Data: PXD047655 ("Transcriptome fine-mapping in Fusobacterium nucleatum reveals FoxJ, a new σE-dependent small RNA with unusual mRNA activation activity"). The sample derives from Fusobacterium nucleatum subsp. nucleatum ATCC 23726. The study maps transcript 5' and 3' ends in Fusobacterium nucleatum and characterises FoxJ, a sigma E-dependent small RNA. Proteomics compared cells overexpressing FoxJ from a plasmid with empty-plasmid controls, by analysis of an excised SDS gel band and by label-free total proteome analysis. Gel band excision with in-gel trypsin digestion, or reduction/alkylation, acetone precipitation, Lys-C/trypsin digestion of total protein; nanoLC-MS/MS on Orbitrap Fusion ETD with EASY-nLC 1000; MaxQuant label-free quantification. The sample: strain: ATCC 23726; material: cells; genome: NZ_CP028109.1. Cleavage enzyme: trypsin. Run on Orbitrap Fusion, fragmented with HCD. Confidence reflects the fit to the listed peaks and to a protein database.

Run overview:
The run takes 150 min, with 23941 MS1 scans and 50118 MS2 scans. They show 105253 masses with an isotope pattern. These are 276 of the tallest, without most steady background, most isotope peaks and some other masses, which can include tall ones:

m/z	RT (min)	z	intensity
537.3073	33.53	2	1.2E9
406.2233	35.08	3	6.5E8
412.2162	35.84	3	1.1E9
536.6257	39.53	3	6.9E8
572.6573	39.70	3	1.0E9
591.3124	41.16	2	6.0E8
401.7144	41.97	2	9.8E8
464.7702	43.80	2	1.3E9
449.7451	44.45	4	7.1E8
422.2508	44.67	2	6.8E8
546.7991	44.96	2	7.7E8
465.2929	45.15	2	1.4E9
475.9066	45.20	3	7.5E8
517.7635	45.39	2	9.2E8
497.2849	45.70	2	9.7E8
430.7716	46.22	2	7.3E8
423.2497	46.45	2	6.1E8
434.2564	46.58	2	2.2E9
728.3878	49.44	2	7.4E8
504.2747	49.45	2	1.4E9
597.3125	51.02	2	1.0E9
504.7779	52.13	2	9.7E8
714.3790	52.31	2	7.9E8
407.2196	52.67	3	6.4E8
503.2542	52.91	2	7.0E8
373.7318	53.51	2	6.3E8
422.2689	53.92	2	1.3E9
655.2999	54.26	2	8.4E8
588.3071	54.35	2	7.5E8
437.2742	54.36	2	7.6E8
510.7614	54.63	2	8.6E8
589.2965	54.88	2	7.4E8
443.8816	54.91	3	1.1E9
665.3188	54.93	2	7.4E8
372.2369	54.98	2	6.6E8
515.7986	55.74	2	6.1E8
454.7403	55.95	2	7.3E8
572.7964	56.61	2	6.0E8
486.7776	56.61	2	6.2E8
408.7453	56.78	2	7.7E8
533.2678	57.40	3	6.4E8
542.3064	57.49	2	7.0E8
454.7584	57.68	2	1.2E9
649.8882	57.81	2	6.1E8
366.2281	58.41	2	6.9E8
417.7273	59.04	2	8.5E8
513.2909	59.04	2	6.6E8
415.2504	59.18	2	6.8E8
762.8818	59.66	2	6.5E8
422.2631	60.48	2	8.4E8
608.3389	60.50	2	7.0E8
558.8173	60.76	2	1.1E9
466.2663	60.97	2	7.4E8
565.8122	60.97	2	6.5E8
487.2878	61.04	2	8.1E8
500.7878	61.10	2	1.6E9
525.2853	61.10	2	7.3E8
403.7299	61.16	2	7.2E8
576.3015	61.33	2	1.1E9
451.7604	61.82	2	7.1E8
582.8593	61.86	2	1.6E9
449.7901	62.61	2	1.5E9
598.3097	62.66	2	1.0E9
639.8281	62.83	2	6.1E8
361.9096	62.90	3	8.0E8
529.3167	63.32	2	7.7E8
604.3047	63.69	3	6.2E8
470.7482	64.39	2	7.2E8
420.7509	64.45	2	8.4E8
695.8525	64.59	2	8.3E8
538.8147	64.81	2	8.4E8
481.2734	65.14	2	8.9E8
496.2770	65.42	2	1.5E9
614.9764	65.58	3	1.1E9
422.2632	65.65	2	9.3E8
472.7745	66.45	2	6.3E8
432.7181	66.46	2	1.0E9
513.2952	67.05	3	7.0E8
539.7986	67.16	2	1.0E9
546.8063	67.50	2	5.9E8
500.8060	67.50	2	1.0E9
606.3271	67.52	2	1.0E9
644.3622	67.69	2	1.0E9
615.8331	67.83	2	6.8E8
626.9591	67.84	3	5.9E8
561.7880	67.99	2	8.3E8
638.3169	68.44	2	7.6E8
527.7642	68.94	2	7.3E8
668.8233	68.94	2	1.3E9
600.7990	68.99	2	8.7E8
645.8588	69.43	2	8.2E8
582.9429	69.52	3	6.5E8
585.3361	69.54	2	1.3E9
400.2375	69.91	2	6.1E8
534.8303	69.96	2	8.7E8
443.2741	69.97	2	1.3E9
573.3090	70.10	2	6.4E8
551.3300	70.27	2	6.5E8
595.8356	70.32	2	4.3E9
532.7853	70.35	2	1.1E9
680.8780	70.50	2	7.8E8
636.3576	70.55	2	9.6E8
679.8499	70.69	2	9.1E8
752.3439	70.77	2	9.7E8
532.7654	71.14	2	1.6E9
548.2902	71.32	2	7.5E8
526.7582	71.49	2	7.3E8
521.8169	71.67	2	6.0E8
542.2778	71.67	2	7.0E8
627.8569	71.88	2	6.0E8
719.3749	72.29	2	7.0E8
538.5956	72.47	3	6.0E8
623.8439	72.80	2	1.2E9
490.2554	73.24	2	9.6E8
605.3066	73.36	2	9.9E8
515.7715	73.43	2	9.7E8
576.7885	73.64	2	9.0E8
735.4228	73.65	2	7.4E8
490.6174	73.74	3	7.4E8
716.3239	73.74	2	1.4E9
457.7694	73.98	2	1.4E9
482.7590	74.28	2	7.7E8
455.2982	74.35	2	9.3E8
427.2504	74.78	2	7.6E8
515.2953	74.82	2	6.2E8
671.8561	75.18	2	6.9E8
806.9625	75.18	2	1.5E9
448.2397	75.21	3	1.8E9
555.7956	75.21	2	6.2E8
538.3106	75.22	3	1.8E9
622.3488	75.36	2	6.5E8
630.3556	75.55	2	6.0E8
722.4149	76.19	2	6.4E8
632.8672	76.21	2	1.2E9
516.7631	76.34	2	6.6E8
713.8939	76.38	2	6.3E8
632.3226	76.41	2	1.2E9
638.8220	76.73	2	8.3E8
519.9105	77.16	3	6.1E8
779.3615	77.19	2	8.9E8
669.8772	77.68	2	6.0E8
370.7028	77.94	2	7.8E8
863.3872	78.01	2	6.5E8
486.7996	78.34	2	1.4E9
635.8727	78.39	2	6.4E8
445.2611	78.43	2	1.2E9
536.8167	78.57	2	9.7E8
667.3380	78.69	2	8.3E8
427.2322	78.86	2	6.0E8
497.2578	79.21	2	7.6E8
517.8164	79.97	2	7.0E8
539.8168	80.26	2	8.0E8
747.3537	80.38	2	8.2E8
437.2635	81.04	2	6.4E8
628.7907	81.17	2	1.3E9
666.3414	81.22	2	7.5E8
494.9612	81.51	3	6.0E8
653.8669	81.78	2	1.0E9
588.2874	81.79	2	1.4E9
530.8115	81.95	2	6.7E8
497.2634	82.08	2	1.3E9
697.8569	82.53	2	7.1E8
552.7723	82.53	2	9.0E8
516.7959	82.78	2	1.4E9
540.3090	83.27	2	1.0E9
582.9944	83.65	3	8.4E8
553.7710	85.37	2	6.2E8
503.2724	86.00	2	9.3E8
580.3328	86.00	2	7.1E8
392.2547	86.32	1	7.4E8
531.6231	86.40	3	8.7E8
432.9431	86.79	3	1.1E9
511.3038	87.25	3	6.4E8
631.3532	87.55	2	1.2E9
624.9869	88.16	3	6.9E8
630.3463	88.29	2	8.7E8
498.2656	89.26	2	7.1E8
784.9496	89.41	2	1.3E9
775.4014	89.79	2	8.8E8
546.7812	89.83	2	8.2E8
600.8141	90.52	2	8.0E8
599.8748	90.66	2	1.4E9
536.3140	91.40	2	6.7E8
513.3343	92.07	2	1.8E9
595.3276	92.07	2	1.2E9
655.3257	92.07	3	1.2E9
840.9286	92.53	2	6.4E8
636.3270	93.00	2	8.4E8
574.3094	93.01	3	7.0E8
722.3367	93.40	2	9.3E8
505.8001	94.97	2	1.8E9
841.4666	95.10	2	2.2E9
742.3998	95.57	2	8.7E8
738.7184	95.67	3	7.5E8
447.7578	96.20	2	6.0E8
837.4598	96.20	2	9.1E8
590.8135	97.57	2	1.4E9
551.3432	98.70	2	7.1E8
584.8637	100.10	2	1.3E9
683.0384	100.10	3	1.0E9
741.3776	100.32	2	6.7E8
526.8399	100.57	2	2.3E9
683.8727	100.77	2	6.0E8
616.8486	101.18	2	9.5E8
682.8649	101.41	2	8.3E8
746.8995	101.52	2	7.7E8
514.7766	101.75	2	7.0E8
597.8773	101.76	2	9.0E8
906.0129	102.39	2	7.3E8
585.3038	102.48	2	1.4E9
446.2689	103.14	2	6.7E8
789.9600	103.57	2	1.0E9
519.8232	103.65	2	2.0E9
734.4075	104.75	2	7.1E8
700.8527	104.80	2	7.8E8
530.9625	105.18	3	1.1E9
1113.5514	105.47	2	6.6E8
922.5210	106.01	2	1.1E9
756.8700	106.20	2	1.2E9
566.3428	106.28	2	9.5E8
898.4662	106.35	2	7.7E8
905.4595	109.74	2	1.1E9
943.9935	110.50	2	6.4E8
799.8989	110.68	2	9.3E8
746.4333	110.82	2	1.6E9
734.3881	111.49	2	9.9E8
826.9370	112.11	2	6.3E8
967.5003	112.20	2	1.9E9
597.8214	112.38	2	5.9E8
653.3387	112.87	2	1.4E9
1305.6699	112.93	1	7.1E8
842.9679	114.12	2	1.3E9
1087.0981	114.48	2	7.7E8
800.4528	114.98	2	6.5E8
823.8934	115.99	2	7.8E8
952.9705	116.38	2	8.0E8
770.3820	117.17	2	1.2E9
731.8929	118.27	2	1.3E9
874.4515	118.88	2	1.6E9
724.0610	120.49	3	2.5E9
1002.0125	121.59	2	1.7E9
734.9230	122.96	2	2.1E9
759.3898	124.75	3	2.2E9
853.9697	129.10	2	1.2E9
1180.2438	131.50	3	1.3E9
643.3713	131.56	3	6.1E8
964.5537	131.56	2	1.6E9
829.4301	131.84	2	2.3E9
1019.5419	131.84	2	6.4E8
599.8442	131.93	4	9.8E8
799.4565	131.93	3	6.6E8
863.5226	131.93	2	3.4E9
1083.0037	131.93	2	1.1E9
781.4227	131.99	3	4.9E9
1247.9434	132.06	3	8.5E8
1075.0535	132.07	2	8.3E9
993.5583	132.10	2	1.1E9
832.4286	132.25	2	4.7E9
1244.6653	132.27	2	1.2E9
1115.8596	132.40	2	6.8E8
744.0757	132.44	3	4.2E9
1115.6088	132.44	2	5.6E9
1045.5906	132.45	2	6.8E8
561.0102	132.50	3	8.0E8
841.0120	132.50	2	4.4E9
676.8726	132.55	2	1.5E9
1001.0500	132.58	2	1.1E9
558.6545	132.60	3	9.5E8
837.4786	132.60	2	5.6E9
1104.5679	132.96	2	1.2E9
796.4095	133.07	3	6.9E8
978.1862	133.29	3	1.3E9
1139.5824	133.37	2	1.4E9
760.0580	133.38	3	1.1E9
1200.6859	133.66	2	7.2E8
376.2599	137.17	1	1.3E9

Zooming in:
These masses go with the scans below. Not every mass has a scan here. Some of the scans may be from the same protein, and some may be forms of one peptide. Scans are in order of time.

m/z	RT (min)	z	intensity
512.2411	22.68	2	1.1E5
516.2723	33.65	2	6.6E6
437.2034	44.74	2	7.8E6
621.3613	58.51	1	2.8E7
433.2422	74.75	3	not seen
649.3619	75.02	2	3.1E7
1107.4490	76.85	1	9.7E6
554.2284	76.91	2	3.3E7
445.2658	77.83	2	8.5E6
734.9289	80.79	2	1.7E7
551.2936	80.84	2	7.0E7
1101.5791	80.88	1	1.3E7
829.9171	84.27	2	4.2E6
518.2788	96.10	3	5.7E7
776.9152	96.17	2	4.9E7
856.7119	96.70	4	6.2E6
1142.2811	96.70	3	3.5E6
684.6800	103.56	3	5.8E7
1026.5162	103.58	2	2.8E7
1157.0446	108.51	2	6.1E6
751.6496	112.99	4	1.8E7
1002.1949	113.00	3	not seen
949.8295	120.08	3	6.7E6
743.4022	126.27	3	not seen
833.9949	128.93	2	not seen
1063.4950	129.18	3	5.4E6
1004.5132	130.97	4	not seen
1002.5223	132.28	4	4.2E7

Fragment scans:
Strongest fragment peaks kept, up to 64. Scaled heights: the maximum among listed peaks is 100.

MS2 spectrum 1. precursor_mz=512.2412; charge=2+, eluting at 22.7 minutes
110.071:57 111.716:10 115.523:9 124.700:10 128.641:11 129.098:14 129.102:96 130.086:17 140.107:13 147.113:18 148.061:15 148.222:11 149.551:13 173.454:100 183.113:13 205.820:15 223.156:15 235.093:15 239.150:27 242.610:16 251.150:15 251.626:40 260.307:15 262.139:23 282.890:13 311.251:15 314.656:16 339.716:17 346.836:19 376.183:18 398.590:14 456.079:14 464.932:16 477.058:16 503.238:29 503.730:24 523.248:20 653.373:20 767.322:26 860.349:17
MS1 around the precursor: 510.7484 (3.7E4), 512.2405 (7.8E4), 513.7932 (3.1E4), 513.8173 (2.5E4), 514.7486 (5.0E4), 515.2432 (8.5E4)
Best candidate: QKEDFNDK
Reliability: 99%
Fragment annotation:
y1-H2O: 129.102
y1-NH3: 130.086
y1: 147.113
b2-H2O: 239.150
y2: 262.139
y3: 376.183
p-H2O^2: 503.238
p-NH3^2: 503.730
y4: 523.248
y6: 767.322

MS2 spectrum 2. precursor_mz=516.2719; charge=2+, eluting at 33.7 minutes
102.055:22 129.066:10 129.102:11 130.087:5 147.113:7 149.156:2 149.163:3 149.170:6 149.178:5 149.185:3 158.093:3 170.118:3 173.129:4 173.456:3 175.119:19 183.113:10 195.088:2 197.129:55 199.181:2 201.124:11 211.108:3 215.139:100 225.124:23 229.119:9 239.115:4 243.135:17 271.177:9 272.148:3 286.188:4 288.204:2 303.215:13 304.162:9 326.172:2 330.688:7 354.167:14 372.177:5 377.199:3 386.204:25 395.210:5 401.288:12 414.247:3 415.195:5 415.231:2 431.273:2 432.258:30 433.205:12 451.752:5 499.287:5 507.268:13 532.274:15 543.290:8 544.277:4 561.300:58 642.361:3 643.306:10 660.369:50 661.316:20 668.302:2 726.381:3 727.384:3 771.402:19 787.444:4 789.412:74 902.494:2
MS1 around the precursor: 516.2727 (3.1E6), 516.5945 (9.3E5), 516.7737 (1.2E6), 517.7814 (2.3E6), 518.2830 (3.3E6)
Best candidate: EIEVEERK
Reliability: 99%
Fragment annotation:
a1: 102.055
y1-H2O: 129.102
y1-NH3: 130.087
y1: 147.113
int EV-CO: 201.124
int EV-H2O: 211.108
a2: 215.139
b2-H2O: 225.124
int EV: 229.119
b2: 243.135
y4-H2O^2: 272.148
y2-NH3: 286.188
y2: 303.215
y5^2: 330.688
b3-H2O: 354.167
b3: 372.177
y6-H2O^2: 386.204
y6^2: 395.210
y3-H2O: 414.247
int EER: 415.195
y3-NH3: 415.231
y3: 432.258
y7^2: 451.752
p-H2O^2: 507.268
y4-H2O: 543.290
y4-NH3: 544.277
y4: 561.300
y5-H2O: 642.361
y5: 660.369
y6-H2O: 771.402
y6: 789.412
y7: 902.494

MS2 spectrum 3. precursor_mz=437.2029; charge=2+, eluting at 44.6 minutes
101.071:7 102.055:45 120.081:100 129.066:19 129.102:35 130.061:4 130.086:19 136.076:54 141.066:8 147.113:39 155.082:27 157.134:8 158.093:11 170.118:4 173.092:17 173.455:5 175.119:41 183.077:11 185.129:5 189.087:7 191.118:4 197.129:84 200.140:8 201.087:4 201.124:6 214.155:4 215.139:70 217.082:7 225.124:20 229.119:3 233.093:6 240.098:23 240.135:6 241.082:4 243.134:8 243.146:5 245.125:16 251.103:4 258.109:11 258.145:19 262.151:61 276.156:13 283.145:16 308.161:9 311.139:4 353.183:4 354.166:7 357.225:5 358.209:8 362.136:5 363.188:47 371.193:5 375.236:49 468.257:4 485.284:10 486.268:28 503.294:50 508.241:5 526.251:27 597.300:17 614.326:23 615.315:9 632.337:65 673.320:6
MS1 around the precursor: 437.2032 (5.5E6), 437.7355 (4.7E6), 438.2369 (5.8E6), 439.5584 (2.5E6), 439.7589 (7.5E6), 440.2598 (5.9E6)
Best candidate: EAFYSEK
Reliability: 99%
Fragment annotation:
a1: 102.055
F immonium: 120.081
y1-H2O: 129.102
y1-NH3: 130.086
Y immonium: 136.076
y1: 147.113
a2: 173.092
b2-H2O: 183.077
b2: 201.087
y2-H2O: 258.145
y2: 276.156
y3: 363.188
y4-H2O: 508.241
y4: 526.251
y5: 673.320

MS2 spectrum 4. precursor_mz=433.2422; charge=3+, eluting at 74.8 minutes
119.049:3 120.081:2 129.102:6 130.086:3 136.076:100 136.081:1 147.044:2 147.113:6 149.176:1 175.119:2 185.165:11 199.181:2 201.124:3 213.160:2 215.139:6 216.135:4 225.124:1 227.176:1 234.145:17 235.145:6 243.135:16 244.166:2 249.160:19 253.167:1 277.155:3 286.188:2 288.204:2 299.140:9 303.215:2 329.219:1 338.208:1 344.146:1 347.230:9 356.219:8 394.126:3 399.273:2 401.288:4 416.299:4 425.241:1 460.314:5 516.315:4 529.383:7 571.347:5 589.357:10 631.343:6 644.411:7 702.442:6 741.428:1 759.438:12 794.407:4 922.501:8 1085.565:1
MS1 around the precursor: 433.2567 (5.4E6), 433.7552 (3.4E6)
Best candidate: IVYYDDILRK
Reliability: 99%
Fragment annotation:
y1-H2O: 129.102
y1-NH3: 130.086
Y immonium: 136.076
y1: 147.113
a2: 185.165
int IL-CO: 199.181
b2: 213.160
int IL: 227.176
y2-NH3: 286.188
y2: 303.215
int DDI: 344.146
int YDD: 394.126
y3-NH3: 399.273
y3: 416.299
y4: 529.383
y5: 644.411
y6-H2O: 741.428
y6: 759.438
y7: 922.501
y8: 1085.565
Further peaks fit a co-eluting peptide: YLELLSK/2 at m/z 433.26, with y2 234.145, b2 277.155, y3 347.230, y4 460.314, y5 589.357, y6 702.442

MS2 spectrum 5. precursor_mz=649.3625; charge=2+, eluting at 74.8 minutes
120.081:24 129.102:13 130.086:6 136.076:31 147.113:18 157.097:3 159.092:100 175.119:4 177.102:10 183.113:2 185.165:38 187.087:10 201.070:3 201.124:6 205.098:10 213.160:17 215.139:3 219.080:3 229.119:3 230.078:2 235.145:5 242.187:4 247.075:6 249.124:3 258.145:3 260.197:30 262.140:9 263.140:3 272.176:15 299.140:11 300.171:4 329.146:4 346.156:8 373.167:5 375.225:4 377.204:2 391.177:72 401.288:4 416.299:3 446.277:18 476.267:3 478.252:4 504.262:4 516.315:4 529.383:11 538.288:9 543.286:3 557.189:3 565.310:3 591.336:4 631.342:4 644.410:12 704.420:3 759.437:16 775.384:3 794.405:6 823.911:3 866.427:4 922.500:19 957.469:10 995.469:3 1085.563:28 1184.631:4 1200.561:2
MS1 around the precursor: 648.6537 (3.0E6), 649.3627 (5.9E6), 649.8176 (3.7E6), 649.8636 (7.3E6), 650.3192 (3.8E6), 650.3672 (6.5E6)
Same neutral mass as scan 4, in a different charge state and at about the same time. Shared peaks include that scan's b2, y1, y3, y4, y5, y6, y7 and y8.
Best candidate: IVYYDDILRK
Reliability: 98%
Fragment annotation:
y1-H2O: 129.102
y1-NH3: 130.086
Y immonium: 136.076
y1: 147.113
a2: 185.165
b2: 213.160
y3: 416.299
y4: 529.383
y8^2: 543.286
int YYDD: 557.189
y5: 644.410
y6: 759.437
y7: 922.500
y8: 1085.563
y9: 1184.631

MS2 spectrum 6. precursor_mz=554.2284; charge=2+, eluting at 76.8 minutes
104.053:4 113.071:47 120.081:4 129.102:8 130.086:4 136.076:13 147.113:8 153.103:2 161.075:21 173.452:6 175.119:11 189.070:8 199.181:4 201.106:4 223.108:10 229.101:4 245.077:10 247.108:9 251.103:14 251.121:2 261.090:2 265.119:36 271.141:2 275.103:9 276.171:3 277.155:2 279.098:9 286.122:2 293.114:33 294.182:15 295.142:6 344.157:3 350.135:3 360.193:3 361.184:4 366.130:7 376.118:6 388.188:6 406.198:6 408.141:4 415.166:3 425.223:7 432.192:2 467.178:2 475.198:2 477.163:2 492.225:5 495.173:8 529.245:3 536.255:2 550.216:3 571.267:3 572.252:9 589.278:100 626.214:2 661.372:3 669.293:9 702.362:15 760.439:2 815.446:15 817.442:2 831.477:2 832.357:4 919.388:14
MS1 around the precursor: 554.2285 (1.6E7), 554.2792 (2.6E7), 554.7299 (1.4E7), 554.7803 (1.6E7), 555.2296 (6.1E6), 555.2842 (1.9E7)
Best candidate: GMSYDEMFK
Reliability: 99%
Fragment annotation:
M immonium: 104.053
F immonium: 120.081
y1-H2O: 129.102
y1-NH3: 130.086
Y immonium: 136.076
y1: 147.113
a2: 161.075
b2: 189.070
y2-H2O: 276.171
y2-NH3: 277.155
y2: 294.182
int SYD: 366.130
int DEM: 376.118
int YDE: 408.141
y3: 425.223
int SYDE: 495.173
y4-H2O: 536.255
y5: 669.293
y6: 832.357
y7: 919.388
Further peaks fit a co-eluting peptide: EYLIPMGER/2 at m/z 554.28, with y1 175.119, b2 293.114, y3 361.184, b3 406.198, y4 492.225, y5 589.278, y6 702.362, y7 815.446

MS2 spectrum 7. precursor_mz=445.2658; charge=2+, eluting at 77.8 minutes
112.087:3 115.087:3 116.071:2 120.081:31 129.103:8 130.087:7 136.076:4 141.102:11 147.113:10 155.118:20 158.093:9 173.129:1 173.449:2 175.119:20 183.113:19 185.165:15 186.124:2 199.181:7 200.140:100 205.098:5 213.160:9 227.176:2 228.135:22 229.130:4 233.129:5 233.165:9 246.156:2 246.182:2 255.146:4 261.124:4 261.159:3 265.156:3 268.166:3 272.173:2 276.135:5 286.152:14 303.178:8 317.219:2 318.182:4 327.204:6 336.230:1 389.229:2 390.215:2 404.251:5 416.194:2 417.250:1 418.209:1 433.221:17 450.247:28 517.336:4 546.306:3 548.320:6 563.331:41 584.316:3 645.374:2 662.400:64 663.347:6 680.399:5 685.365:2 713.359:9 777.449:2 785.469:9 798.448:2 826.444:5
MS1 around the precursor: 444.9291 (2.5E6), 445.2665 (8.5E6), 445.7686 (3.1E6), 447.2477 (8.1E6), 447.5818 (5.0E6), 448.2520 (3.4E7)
Best candidate: NIVIFGAR
Reliability: 99%
Fragment annotation:
R-NH3 immonium: 112.087
F immonium: 120.081
y1-NH3: 158.093
y1: 175.119
int IV-CO: 185.165
a2: 200.140
int FG: 205.098
int IV: 213.160
b2: 228.135
y2-NH3: 229.130
int IF-CO: 233.165
y2: 246.156
int IF: 261.159
int FGA: 276.135
y3-NH3: 286.152
y3: 303.178
int IFG: 318.182
b3: 327.204
int VIFG: 417.250
y4-NH3: 433.221
y4: 450.247
y5-NH3: 546.306
y5: 563.331
y6-NH3: 645.374
y6: 662.400

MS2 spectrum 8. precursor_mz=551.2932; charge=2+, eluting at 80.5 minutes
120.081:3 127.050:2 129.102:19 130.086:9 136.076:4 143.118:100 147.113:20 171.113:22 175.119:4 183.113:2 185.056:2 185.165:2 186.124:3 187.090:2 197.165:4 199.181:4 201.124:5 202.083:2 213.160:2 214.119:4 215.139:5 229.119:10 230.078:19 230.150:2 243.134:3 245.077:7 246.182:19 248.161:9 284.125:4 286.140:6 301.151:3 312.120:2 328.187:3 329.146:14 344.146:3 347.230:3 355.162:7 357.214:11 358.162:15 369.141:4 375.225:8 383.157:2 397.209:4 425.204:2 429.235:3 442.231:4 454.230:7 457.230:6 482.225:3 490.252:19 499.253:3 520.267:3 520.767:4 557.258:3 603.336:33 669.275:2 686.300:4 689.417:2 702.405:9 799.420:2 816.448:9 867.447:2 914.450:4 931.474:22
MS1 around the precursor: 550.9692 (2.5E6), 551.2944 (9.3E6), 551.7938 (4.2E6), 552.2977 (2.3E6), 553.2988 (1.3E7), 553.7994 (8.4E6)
Best candidate: GIDNVLDEVK
Reliability: 99%
Fragment annotation:
y1-H2O: 129.102
y1-NH3: 130.086
a2: 143.118
y1: 147.113
b2: 171.113
int VL-CO: 185.165
int NV-CO: 186.124
int ID-CO: 201.124
int DN-CO: 202.083
int VL: 213.160
int NV: 214.119
int ID: 229.119
int DN: 230.078
int DE: 245.077
y2: 246.182
b3: 286.140
int VLD: 328.187
int DNV: 329.146
int DEV: 344.146
y3-H2O: 357.214
int LDE: 358.162
y3: 375.225
b4-NH3: 383.157
int IDNV: 442.231
int VLDE: 457.230
b5-NH3: 482.225
y4: 490.252
b5: 499.253
y5: 603.336
y6: 702.405
y7-NH3: 799.420
y7: 816.448
y8-NH3: 914.450
y8: 931.474

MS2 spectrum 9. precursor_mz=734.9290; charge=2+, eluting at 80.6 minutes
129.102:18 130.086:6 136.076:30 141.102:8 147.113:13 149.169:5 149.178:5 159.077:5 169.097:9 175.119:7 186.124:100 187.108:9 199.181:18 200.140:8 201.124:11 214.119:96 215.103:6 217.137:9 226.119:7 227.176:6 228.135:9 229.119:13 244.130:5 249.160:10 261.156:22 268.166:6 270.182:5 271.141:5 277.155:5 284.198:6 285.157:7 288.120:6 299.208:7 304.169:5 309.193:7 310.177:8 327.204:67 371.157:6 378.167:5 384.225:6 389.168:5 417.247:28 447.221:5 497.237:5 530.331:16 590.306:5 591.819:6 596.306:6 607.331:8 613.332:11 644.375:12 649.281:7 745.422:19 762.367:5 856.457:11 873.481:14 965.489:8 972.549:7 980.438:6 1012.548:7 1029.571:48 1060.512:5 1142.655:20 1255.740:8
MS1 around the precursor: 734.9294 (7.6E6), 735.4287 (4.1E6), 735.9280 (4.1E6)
Best candidate: NVLIGVQTNLGVNK
Reliability: 99%
Fragment annotation:
y1-H2O: 129.102
y1-NH3: 130.086
y1: 147.113
a2: 186.124
int LI-CO: 199.181
int VQ-CO: 200.140
b2: 214.119
int LI: 227.176
int VQ: 228.135
y2-NH3: 244.130
y2: 261.156
int IGV: 270.182
int GVN: 271.141
int LIG: 284.198
int GVQ: 285.157
a3: 299.208
b3-H2O: 309.193
b3-NH3: 310.177
b3: 327.204
int NLGV: 384.225
y4: 417.247
y5: 530.331
y6: 644.375
y7: 745.422
y8-NH3: 856.457
y8: 873.481
y9: 972.549
y10-NH3: 1012.548
y10: 1029.571
y11: 1142.655
y12: 1255.740

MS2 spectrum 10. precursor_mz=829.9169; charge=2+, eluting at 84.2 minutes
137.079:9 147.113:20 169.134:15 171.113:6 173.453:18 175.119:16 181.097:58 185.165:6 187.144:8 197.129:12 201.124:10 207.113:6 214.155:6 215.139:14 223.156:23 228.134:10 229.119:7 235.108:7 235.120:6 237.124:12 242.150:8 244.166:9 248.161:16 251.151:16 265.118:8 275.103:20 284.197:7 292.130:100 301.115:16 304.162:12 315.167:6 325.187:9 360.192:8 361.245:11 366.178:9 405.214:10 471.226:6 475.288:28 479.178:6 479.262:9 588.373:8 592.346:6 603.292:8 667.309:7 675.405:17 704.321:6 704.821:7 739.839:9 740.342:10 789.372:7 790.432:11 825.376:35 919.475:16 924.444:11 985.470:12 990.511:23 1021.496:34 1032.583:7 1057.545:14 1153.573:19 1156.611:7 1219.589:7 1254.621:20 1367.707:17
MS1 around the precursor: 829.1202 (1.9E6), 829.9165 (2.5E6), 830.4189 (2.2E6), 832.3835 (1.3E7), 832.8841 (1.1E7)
Best candidate: YQLTYAEDSINLTK
Reliability: 99%
Fragment annotation:
y1: 147.113
y2: 248.161
b2-NH3: 275.103
b2: 292.130
int SIN: 315.167
y3: 361.245
b3: 405.214
y4: 475.288
int YAED: 479.178
y5: 588.373
y6: 675.405
y7: 790.432
y8: 919.475
y9: 990.511
y10: 1153.573
y11: 1254.621
y12: 1367.707
Further peaks fit a co-eluting peptide: HIDLLSDQTSC(+57.02)HAVYDGGYC(+57.02)PVGTSFEER/4 at m/z 829.12, with y1 175.119, b2 251.151, y2 304.162, b3 366.178, b4 479.262, b5 592.346, y5 667.309, y7 825.376, y8 924.444, y9 1021.496

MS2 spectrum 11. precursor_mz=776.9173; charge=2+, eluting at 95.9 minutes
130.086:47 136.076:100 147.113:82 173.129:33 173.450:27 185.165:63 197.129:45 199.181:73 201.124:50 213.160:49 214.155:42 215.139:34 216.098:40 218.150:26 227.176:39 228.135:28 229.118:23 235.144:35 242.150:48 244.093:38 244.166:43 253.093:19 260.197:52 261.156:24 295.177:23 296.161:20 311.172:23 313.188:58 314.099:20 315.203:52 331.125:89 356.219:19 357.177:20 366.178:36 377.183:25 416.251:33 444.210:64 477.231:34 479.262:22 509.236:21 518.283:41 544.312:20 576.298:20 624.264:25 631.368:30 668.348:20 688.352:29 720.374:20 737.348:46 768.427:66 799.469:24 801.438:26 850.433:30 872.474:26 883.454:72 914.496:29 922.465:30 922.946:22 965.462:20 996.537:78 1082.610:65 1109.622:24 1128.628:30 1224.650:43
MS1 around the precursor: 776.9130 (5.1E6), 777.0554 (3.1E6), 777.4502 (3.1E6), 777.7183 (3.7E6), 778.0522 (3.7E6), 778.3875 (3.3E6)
Best candidate: ISQDIIDHIEELK
Reliability: 99%
Fragment annotation:
y1-NH3: 130.086
y1: 147.113
a2: 173.129
b2: 201.124
y2: 260.197
b3-H2O: 311.172
int SQD: 331.125
int QDI: 357.177
int IDH: 366.178
b4: 444.210
int IIDH: 479.262
int HIEE: 509.236
y4: 518.283
y5: 631.368
y11-NH3^2: 668.348
y12^2: 720.374
y6: 768.427
y7: 883.454
b8: 922.465
y8: 996.537
y9: 1109.622
y10: 1224.650

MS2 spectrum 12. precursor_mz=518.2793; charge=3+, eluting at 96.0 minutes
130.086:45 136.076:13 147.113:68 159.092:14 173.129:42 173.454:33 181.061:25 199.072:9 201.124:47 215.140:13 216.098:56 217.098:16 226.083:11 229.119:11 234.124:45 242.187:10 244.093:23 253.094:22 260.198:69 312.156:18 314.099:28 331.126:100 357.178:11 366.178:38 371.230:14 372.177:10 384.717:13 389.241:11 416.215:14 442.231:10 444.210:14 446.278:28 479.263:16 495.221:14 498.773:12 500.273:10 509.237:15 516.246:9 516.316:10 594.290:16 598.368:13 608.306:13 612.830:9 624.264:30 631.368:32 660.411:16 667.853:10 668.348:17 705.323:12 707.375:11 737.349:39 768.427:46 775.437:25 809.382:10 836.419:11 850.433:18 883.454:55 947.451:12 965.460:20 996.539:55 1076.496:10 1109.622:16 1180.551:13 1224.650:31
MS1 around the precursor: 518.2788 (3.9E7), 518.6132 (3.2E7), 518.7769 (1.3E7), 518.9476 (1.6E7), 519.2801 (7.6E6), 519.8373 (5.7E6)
Same neutral mass as scan 11, in a different charge state and at about the same time. Recurring here: that scan's y1, y2, y5, y6, y7, y8, y9 and y10.
Best candidate: ISQDIIDHIEELK
Reliability: 99%
Fragment annotation:
y1-NH3: 130.086
y1: 147.113
a2: 173.129
b2: 201.124
int SQ: 216.098
int DI: 229.119
y2-H2O: 242.187
int QD: 244.093
int DH: 253.094
y2: 260.198
b3-NH3: 312.156
int SQD: 331.126
int QDI: 357.178
int IDH: 366.178
y3-H2O: 371.230
int IEE: 372.177
y6^2: 384.717
y3: 389.241
a4: 416.215
y7^2: 442.231
b4: 444.210
int IIDH: 479.263
int DHIE: 495.221
y8^2: 498.773
y4-H2O: 500.273
int HIEE: 509.237
y10^2: 612.830
y5: 631.368
y11-H2O^2: 667.853
y11-NH3^2: 668.348
y6: 768.427
y7: 883.454
y8: 996.539
y9: 1109.622
y10: 1224.650

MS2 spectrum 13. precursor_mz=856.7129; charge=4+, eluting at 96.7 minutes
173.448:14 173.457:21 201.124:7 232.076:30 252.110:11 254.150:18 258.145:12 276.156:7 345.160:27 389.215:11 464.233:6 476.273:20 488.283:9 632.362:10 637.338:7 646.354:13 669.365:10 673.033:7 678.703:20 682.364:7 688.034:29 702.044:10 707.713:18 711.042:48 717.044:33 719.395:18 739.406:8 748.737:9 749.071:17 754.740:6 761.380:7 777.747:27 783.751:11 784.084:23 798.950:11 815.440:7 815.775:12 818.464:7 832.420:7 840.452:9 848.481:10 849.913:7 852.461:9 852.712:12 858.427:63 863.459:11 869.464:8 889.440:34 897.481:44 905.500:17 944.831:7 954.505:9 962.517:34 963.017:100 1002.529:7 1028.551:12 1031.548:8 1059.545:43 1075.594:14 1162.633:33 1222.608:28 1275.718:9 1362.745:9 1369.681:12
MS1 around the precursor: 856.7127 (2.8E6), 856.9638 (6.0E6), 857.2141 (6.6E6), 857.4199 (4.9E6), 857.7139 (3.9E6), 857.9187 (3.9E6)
Best candidate: RVNEAVIDGYRPILVGGDHSISLGSVSGVSLEK
Reliability: 99%
Fragment annotation:
int SI: 201.124
y2-H2O: 258.145
y2: 276.156
y4: 476.273
y6: 632.362
b11^2: 637.338
b6: 669.365
b19^3: 688.034
b20^3: 717.044
y7: 719.395
b21^3: 754.740
b22^3: 783.751
b22^3+i: 784.084
b14^2: 798.950
y8: 818.464
b24^3: 840.452
b15^2: 848.481
p-NH3^4: 852.461
p-NH3^4+i: 852.712
b25^3: 869.464
b8: 897.481
y9: 905.500
b9: 954.505
y10: 962.517
b18^2: 963.017
b19^2: 1031.548
y11: 1075.594
y12: 1162.633
y13: 1275.718
y14: 1362.745
Further peaks fit a co-eluting peptide: AC(+57.02)LFYGLGADGTVGANK/2 at m/z 857.42, with b2 232.076, b3 345.160, y4 389.215, y5 488.283, y7 646.354, y8 761.380, y9 832.420, y10 889.440, y11 1002.529, y12 1059.545, y13 1222.608, y14 1369.681

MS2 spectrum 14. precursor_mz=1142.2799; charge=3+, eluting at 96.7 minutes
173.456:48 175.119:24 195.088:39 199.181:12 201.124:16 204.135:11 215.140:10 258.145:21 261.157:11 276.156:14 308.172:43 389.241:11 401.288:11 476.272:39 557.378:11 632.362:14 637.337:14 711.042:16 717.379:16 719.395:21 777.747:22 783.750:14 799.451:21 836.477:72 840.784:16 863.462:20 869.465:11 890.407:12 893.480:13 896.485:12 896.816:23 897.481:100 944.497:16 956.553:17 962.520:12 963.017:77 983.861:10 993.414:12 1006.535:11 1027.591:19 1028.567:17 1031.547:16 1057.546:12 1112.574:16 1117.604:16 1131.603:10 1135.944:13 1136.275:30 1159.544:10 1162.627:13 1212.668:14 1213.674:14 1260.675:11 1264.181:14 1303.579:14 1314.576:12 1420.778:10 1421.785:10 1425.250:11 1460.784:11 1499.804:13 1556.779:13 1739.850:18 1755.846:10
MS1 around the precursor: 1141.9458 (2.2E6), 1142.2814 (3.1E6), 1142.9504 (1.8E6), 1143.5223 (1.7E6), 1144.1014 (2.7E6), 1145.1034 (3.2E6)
Best candidate: RVNEAVIDGYRPILVGGDHSISLGSVSGVSLEK as its M+1 isotope
Reliability: 90%
Fragment annotation:
int SI: 201.124
y2-H2O: 258.145
y2: 276.156
y6-NH3^2: 308.172
y3: 389.241
y4: 476.272
y6: 632.362
b11^2: 637.337
y7: 719.395
b8: 897.481
y10: 962.520
b18^2: 963.017
b19^2: 1031.547
b21^2: 1131.603
p-H2O^3: 1135.944
p-NH3^3: 1136.275
y12: 1162.627
y25^2: 1264.181
b28^2: 1425.250
y15: 1499.804

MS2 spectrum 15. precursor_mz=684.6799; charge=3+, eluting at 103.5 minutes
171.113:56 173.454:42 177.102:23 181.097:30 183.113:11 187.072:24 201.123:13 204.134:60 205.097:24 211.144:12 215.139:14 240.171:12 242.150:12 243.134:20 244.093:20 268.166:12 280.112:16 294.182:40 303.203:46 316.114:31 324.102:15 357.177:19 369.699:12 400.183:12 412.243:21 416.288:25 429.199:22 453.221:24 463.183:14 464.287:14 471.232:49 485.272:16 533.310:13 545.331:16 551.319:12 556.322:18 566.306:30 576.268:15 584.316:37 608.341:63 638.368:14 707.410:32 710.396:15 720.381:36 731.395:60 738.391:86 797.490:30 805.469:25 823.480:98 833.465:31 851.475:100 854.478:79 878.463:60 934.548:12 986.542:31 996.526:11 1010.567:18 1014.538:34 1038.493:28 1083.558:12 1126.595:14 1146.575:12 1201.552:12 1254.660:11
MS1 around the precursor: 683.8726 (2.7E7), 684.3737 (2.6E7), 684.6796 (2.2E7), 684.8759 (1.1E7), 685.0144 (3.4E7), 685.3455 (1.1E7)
Best candidate: EANRIPGIYC(+57.02)FGEELVGK
Reliability: 99%
Fragment annotation:
int FG-CO: 177.102
int GE: 187.072
y2: 204.134
int FG: 205.097
int IP: 211.144
int EL-CO: 215.139
int EL: 243.134
int IPG: 268.166
y3: 303.203
int GEE: 316.114
int YC(+57.02): 324.102
b7^2: 369.699
y4: 416.288
int GEEL: 429.199
b4-H2O: 453.221
int FGEE: 463.183
b4: 471.232
y5: 545.331
a5: 556.322
b5-H2O: 566.306
b5: 584.316
a7: 710.396
b7-H2O: 720.381
y7: 731.395
b7: 738.391
a8: 823.480
b8-H2O: 833.465
b8: 851.475
y8: 878.463
a9: 986.542
b9-H2O: 996.526
b9: 1014.538
y9: 1038.493
y10: 1201.552
Further peaks fit a co-eluting peptide: LGADGVFVGSGIFK/2 at m/z 683.87, with b2 171.113, b3 242.150, y2 294.182, b4 357.177, y4 464.287, y5 551.319, y6 608.341, y7 707.410, y8 854.478, y10 1010.567

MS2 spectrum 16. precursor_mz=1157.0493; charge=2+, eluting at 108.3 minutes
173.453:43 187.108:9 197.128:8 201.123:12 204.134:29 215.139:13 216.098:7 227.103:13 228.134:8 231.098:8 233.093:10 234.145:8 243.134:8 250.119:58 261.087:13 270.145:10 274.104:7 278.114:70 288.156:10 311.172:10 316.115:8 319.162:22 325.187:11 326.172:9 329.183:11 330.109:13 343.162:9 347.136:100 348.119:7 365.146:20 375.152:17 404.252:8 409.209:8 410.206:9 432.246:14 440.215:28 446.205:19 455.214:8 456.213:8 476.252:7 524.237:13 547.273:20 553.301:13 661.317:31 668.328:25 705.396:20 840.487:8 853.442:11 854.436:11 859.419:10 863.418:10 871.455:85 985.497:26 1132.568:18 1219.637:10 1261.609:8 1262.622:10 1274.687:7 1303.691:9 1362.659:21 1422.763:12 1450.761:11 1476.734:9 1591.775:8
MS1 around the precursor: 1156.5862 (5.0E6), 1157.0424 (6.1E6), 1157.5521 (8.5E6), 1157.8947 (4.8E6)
Best candidate: NYSVTSADITEFNPLNDIN(+0.98)GK
Reliability: 99%
Fragment annotation:
y2-NH3: 187.108
int IT-H2O: 197.128
int VT: 201.123
y2: 204.134
int IT: 215.139
int LN: 228.134
int TE: 231.098
a2: 250.119
b2-NH3: 261.087
int SVT-H2O: 270.145
int SAD: 274.104
b2: 278.114
int SVT: 288.156
y3: 319.162
int NPL: 325.187
int LND: 343.162
b3-H2O: 347.136
b3-NH3: 348.119
b3: 365.146
int TSAD: 375.152
y4: 432.246
int PLND: 440.215
b4-H2O: 446.205
y5: 547.273
int PLNDI: 553.301
y6: 661.317
int PLNDIN(+0.98): 668.328
y8-H2O: 853.442
y8-NH3: 854.436
y8: 871.455
y9: 985.497
y10: 1132.568
y11: 1261.609
y11+i: 1262.622
y12: 1362.659

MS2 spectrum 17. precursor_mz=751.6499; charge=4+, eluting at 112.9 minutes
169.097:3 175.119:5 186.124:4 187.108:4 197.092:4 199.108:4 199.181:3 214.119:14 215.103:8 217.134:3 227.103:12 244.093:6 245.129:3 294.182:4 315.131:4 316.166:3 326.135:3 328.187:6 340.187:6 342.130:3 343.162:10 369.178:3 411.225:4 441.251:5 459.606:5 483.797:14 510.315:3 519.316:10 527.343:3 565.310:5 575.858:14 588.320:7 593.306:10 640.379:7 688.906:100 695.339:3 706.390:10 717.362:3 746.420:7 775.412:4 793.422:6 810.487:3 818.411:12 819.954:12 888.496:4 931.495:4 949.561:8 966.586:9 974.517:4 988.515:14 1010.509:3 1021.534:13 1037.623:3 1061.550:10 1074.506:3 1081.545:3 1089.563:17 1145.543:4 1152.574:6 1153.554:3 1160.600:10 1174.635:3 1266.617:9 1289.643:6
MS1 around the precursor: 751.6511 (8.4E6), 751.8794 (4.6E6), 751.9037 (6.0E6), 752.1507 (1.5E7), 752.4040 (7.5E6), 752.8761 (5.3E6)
Best candidate: IDNLHISIDMNVFDPEIAPGVSVPVRR
Reliability: 99%
Fragment annotation:
int AP: 169.097
y1: 175.119
int NV-CO: 186.124
int VS: 187.108
int PE-CO: 199.108
int NV: 214.119
int PE: 227.103
b3-NH3: 326.135
int PEI: 340.187
int DPE: 342.130
b3: 343.162
int PEIA: 411.225
y13^3: 459.606
y9^2: 483.797
y4-NH3: 510.315
y10^2: 519.316
y4: 527.343
a5: 565.310
y11^2: 575.858
b5: 593.306
y12^2: 640.379
y13^2: 688.906
b6: 706.390
y14^2: 746.420
b7-H2O: 775.412
b7: 793.422
y15^2: 819.954
b8-H2O: 888.496
y9-NH3: 949.561
y9: 966.586
b9: 1021.534
y10: 1037.623
b10: 1152.574
b11: 1266.617

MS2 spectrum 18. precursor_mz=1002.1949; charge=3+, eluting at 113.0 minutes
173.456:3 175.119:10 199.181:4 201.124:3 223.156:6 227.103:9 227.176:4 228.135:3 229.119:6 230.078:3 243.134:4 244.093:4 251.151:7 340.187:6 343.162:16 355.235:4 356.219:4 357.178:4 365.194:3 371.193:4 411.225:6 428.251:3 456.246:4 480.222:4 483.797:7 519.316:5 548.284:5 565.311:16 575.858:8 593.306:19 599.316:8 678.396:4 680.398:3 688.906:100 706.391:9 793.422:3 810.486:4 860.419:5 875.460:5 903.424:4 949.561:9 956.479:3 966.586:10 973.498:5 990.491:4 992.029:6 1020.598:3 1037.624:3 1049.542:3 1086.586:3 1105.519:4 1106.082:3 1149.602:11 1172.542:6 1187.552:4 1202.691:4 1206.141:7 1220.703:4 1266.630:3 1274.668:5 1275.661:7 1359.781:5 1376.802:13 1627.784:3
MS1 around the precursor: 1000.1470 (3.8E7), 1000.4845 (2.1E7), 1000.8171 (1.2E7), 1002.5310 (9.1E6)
Best candidate: IDNLHISIDMNVFDPEIAPGVSVPVRR as its M+1 isotope
Reliability: 99%
Fragment annotation:
y1: 175.119
a2: 201.124
int LH-CO: 223.156
int PE: 227.103
int NL: 228.135
b2: 229.119
int DN: 230.078
int EI: 243.134
int LH: 251.151
int PEI: 340.187
b3: 343.162
int NLH: 365.194
int PEIA: 411.225
a4: 428.251
b4: 456.246
int DNLH: 480.222
y9^2: 483.797
y10^2: 519.316
a5: 565.311
y11^2: 575.858
b5: 593.306
a6: 678.396
y13-NH3^2: 680.398
y13^2: 688.906
b6: 706.391
b7: 793.422
y9-NH3: 949.561
y9: 966.586
y18^2: 992.029
y10-NH3: 1020.598
y10: 1037.624
y19^2: 1049.542
y20^2: 1106.082
y21^2: 1149.602
y22^2: 1206.141
y23^2: 1274.668
y13-NH3: 1359.781
y13: 1376.802
b14: 1627.784

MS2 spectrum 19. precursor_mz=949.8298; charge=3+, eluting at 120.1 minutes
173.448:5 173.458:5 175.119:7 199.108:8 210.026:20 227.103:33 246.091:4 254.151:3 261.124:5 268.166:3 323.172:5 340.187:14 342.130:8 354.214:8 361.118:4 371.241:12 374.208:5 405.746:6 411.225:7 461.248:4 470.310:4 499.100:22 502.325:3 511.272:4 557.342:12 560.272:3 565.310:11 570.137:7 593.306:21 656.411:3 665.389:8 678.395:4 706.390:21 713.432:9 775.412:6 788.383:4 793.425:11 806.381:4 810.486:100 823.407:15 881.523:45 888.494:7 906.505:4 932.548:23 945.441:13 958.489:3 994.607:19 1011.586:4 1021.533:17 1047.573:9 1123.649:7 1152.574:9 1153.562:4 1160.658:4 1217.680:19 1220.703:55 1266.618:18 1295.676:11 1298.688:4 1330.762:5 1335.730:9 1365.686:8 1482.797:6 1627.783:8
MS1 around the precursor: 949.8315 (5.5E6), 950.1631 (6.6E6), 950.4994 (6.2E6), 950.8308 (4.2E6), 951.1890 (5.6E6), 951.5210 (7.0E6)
Relative to scan 17, this peptide measures about 156.10 Da lighter. The peaks in common include that scan's b5, b6, b7, b9, b10, b11 and y1. Moved by the same mass, divided by the ion's charge: that scan's y4 to 371.241 (y3 here), y9 to 810.486 (y8 here), y9^2 to 405.746 (y8^2 here), y10 to 881.523 (y9 here).
Best candidate: IDNLHISIDMNVFDPEIAPGVSVPVR
Reliability: 99%
Fragment annotation:
y1: 175.119
int PE-CO: 199.108
int PE: 227.103
int MN: 246.091
int PGV: 254.151
int PEI: 340.187
int DPE: 342.130
y3-NH3: 354.214
int DMN: 361.118
y3: 371.241
y8^2: 405.746
int PEIA: 411.225
y4: 470.310
b9^2: 511.272
y5: 557.342
a5: 565.310
b5: 593.306
y6: 656.411
a6: 678.395
b6: 706.390
y7: 713.432
b7-H2O: 775.412
b7: 793.425
y8: 810.486
y9: 881.523
b8-H2O: 888.494
b8: 906.505
y10: 994.607
b9: 1021.533
y11: 1123.649
b10: 1152.574
y12: 1220.703
b11: 1266.618
y13: 1335.730
b12: 1365.686
y14: 1482.797
b14: 1627.783

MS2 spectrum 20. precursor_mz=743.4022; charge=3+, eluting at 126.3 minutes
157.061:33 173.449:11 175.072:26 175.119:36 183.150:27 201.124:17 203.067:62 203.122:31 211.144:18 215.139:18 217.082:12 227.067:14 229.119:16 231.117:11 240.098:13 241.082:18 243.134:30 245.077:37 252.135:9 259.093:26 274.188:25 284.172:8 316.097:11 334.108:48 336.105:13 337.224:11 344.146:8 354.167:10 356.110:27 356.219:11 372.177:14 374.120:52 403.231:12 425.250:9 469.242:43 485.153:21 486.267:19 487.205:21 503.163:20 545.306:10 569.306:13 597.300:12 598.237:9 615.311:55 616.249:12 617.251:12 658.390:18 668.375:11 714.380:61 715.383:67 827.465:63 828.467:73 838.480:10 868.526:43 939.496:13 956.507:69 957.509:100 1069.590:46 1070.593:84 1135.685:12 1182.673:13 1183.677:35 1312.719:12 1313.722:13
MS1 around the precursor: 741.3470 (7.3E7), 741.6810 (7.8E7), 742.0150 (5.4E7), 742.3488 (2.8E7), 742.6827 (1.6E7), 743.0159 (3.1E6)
Best candidate: ISGEMIMAYPPGIPIIIAGER
Reliability: 90%
Fragment annotation:
y1: 175.119
b2: 201.124
y5: 545.306
y6: 658.390
y8: 868.526
y11: 1135.685

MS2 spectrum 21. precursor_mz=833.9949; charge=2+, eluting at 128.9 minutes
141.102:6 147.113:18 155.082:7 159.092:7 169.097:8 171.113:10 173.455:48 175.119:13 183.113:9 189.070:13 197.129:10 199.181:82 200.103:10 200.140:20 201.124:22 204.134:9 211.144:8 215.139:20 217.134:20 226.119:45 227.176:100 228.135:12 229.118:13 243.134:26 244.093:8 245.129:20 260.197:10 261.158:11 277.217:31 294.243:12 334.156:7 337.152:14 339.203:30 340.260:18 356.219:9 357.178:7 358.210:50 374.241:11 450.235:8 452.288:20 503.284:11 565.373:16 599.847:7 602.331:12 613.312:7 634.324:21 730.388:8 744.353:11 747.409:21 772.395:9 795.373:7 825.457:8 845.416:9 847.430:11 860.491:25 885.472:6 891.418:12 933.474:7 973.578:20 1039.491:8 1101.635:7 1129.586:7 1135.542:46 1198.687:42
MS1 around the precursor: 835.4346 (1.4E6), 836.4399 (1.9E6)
Best candidate: IILEPQILLMENLK
Reliability: 99%
Fragment annotation:
y1: 147.113
a2: 199.181
b2: 227.176
y2: 260.197
int PQI: 339.203
b3: 340.260
int ILE: 356.219
int ENL: 357.178
y3: 374.241
int PQIL: 452.288
y4: 503.284
int PQILL: 565.373
y10^2: 599.847
y5: 634.324
y6-NH3: 730.388
y6: 747.409
y7: 860.491
y8: 973.578
y9: 1101.635
y10: 1198.687
Further peaks fit a co-eluting peptide: MGLNDPFFMQYFR/2 at m/z 833.39, with y1 175.119, b2 189.070, y4 613.312, y5 744.353, y6 891.418, y8 1135.542

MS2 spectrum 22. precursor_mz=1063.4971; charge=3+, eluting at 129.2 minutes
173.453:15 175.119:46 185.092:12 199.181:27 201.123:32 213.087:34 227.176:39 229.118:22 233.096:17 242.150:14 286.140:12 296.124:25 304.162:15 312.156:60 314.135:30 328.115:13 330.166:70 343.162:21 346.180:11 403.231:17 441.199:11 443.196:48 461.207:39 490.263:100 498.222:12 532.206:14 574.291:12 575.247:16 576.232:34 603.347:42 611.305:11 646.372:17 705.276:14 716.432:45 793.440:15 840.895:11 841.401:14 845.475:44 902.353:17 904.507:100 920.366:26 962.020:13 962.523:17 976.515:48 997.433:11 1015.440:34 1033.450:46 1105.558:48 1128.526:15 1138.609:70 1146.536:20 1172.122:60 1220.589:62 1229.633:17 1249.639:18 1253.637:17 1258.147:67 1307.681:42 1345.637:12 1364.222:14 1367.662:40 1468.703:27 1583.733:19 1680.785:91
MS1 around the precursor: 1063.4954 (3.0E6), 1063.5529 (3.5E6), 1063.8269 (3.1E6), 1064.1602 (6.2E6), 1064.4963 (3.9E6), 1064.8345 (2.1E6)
Best candidate: TGTEFGPDDLIQAYPDTFDEMELISVER
Reliability: 99%
Fragment annotation:
y1: 175.119
int PD-CO: 185.092
int LI-CO: 199.181
int IS: 201.123
int PD: 213.087
int LI: 227.176
int DL: 229.118
int IQ: 242.150
int PDT-H2O: 296.124
y2: 304.162
int PDT: 314.135
int PDD: 328.115
y3: 403.231
int PDDL: 441.199
int PDTF: 461.207
y4: 490.263
b6-H2O: 575.247
int PDTFD: 576.232
y5: 603.347
int PDTFDE: 705.276
y6: 716.432
y14^2: 840.895
y14^2+i: 841.401
y7: 845.475
b9-H2O: 902.353
b9: 920.366
y8: 976.515
b10-H2O: 1015.440
b10: 1033.450
y9: 1105.558
b11-H2O: 1128.526
b11: 1146.536
y10: 1220.589
b13: 1345.637
y11: 1367.662
y12: 1468.703
y13: 1583.733
y14: 1680.785

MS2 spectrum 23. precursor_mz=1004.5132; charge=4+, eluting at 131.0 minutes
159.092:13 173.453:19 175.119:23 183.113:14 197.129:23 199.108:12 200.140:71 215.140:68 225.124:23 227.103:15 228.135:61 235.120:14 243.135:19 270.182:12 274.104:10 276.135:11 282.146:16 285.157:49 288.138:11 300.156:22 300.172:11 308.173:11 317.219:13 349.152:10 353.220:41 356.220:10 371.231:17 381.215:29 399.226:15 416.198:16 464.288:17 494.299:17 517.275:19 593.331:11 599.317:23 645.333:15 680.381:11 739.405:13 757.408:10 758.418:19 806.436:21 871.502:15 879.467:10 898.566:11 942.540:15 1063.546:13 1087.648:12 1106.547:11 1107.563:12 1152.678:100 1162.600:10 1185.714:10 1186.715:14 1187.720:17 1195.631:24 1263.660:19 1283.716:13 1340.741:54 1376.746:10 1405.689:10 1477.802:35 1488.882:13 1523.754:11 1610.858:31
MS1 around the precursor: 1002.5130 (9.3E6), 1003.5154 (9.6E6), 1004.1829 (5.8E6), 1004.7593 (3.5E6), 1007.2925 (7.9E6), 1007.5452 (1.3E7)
Best candidate: EIGVLWISAHGDMNTPESTLTGNIHGMPLALLQGLGDR as its M+1 isotope
Reliability: 85%
Fragment annotation:
W immonium: 159.092
y1: 175.119
int TP: 199.108
int NI-CO: 200.140
a2: 215.140
b2-H2O: 225.124
int PE: 227.103
int NI: 228.135
b2: 243.135
int IGV: 270.182
b3-H2O: 282.146
int GNI: 285.157
b3: 300.156
int LW: 300.172
int IHG: 308.173
a4: 371.231
b4-H2O: 381.215
b4: 399.226
b5-H2O: 494.299
y5: 517.275
y6: 645.333
b6-H2O: 680.381
y14^2: 739.405
y7: 758.418
y8: 871.502
y9: 942.540
y11: 1152.678
y23^2: 1195.631
y12: 1283.716
y13: 1340.741
y14: 1477.802

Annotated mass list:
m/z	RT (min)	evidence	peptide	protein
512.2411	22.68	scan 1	QKEDFNDK	cad
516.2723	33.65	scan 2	EIEVEERK	cad
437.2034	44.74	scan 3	EAFYSEK	cad
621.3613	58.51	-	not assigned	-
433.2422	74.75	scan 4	IVYYDDILRK	cad
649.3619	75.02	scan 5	IVYYDDILRK	cad
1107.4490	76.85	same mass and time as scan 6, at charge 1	GMSYDEMFK	cad
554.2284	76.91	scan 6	GMSYDEMFK	cad
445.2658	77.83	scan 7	NIVIFGAR	cad
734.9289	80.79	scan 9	NVLIGVQTNLGVNK	cad
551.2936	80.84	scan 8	GIDNVLDEVK	cad
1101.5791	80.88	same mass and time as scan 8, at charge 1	GIDNVLDEVK	cad
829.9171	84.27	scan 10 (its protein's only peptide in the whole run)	YQLTYAEDSINLTK	WYL domain-containing protein (D5RE92) (rests on one peptide)
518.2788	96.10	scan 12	ISQDIIDHIEELK	cad
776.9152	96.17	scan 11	ISQDIIDHIEELK	cad
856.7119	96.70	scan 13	RVNEAVIDGYRPILVGGDHSISLGSVSGVSLEK	cad
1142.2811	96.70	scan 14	RVNEAVIDGYRPILVGGDHSISLGSVSGVSLEK as its M+1 isotope	cad
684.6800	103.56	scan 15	EANRIPGIYC(+57.02)FGEELVGK	cad
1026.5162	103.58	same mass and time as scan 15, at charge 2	EANRIPGIYC(+57.02)FGEELVGK	cad
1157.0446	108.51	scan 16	NYSVTSADITEFNPLNDIN(+0.98)GK	cad
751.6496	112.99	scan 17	IDNLHISIDMNVFDPEIAPGVSVPVRR	cad
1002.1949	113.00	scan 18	IDNLHISIDMNVFDPEIAPGVSVPVRR as its M+1 isotope	cad
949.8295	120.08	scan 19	IDNLHISIDMNVFDPEIAPGVSVPVR	cad
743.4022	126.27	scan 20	ISGEMIMAYPPGIPIIIAGER	cad
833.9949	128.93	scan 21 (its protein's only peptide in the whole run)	IILEPQILLMENLK	ccpA (rests on one peptide)
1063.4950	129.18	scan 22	TGTEFGPDDLIQAYPDTFDEMELISVER	cad
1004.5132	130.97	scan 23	EIGVLWISAHGDMNTPESTLTGNIHGMPLALLQGLGDR as its M+1 isotope	cad
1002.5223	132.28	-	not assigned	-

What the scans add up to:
- Scans 1, 2, 3, 4, 5, 6, 7, 8, 9, 11, 12, 13, 14, 15, 16, 17, 18, 19, 20, 22 and 23: 17 peptides of arginase (cad, D5RE99). These scans cover residues 301-318, 416-422, 434-467, 502-551, 569-639, 655-670, 679-698, 703-738 and 746-766 of its 783 residues.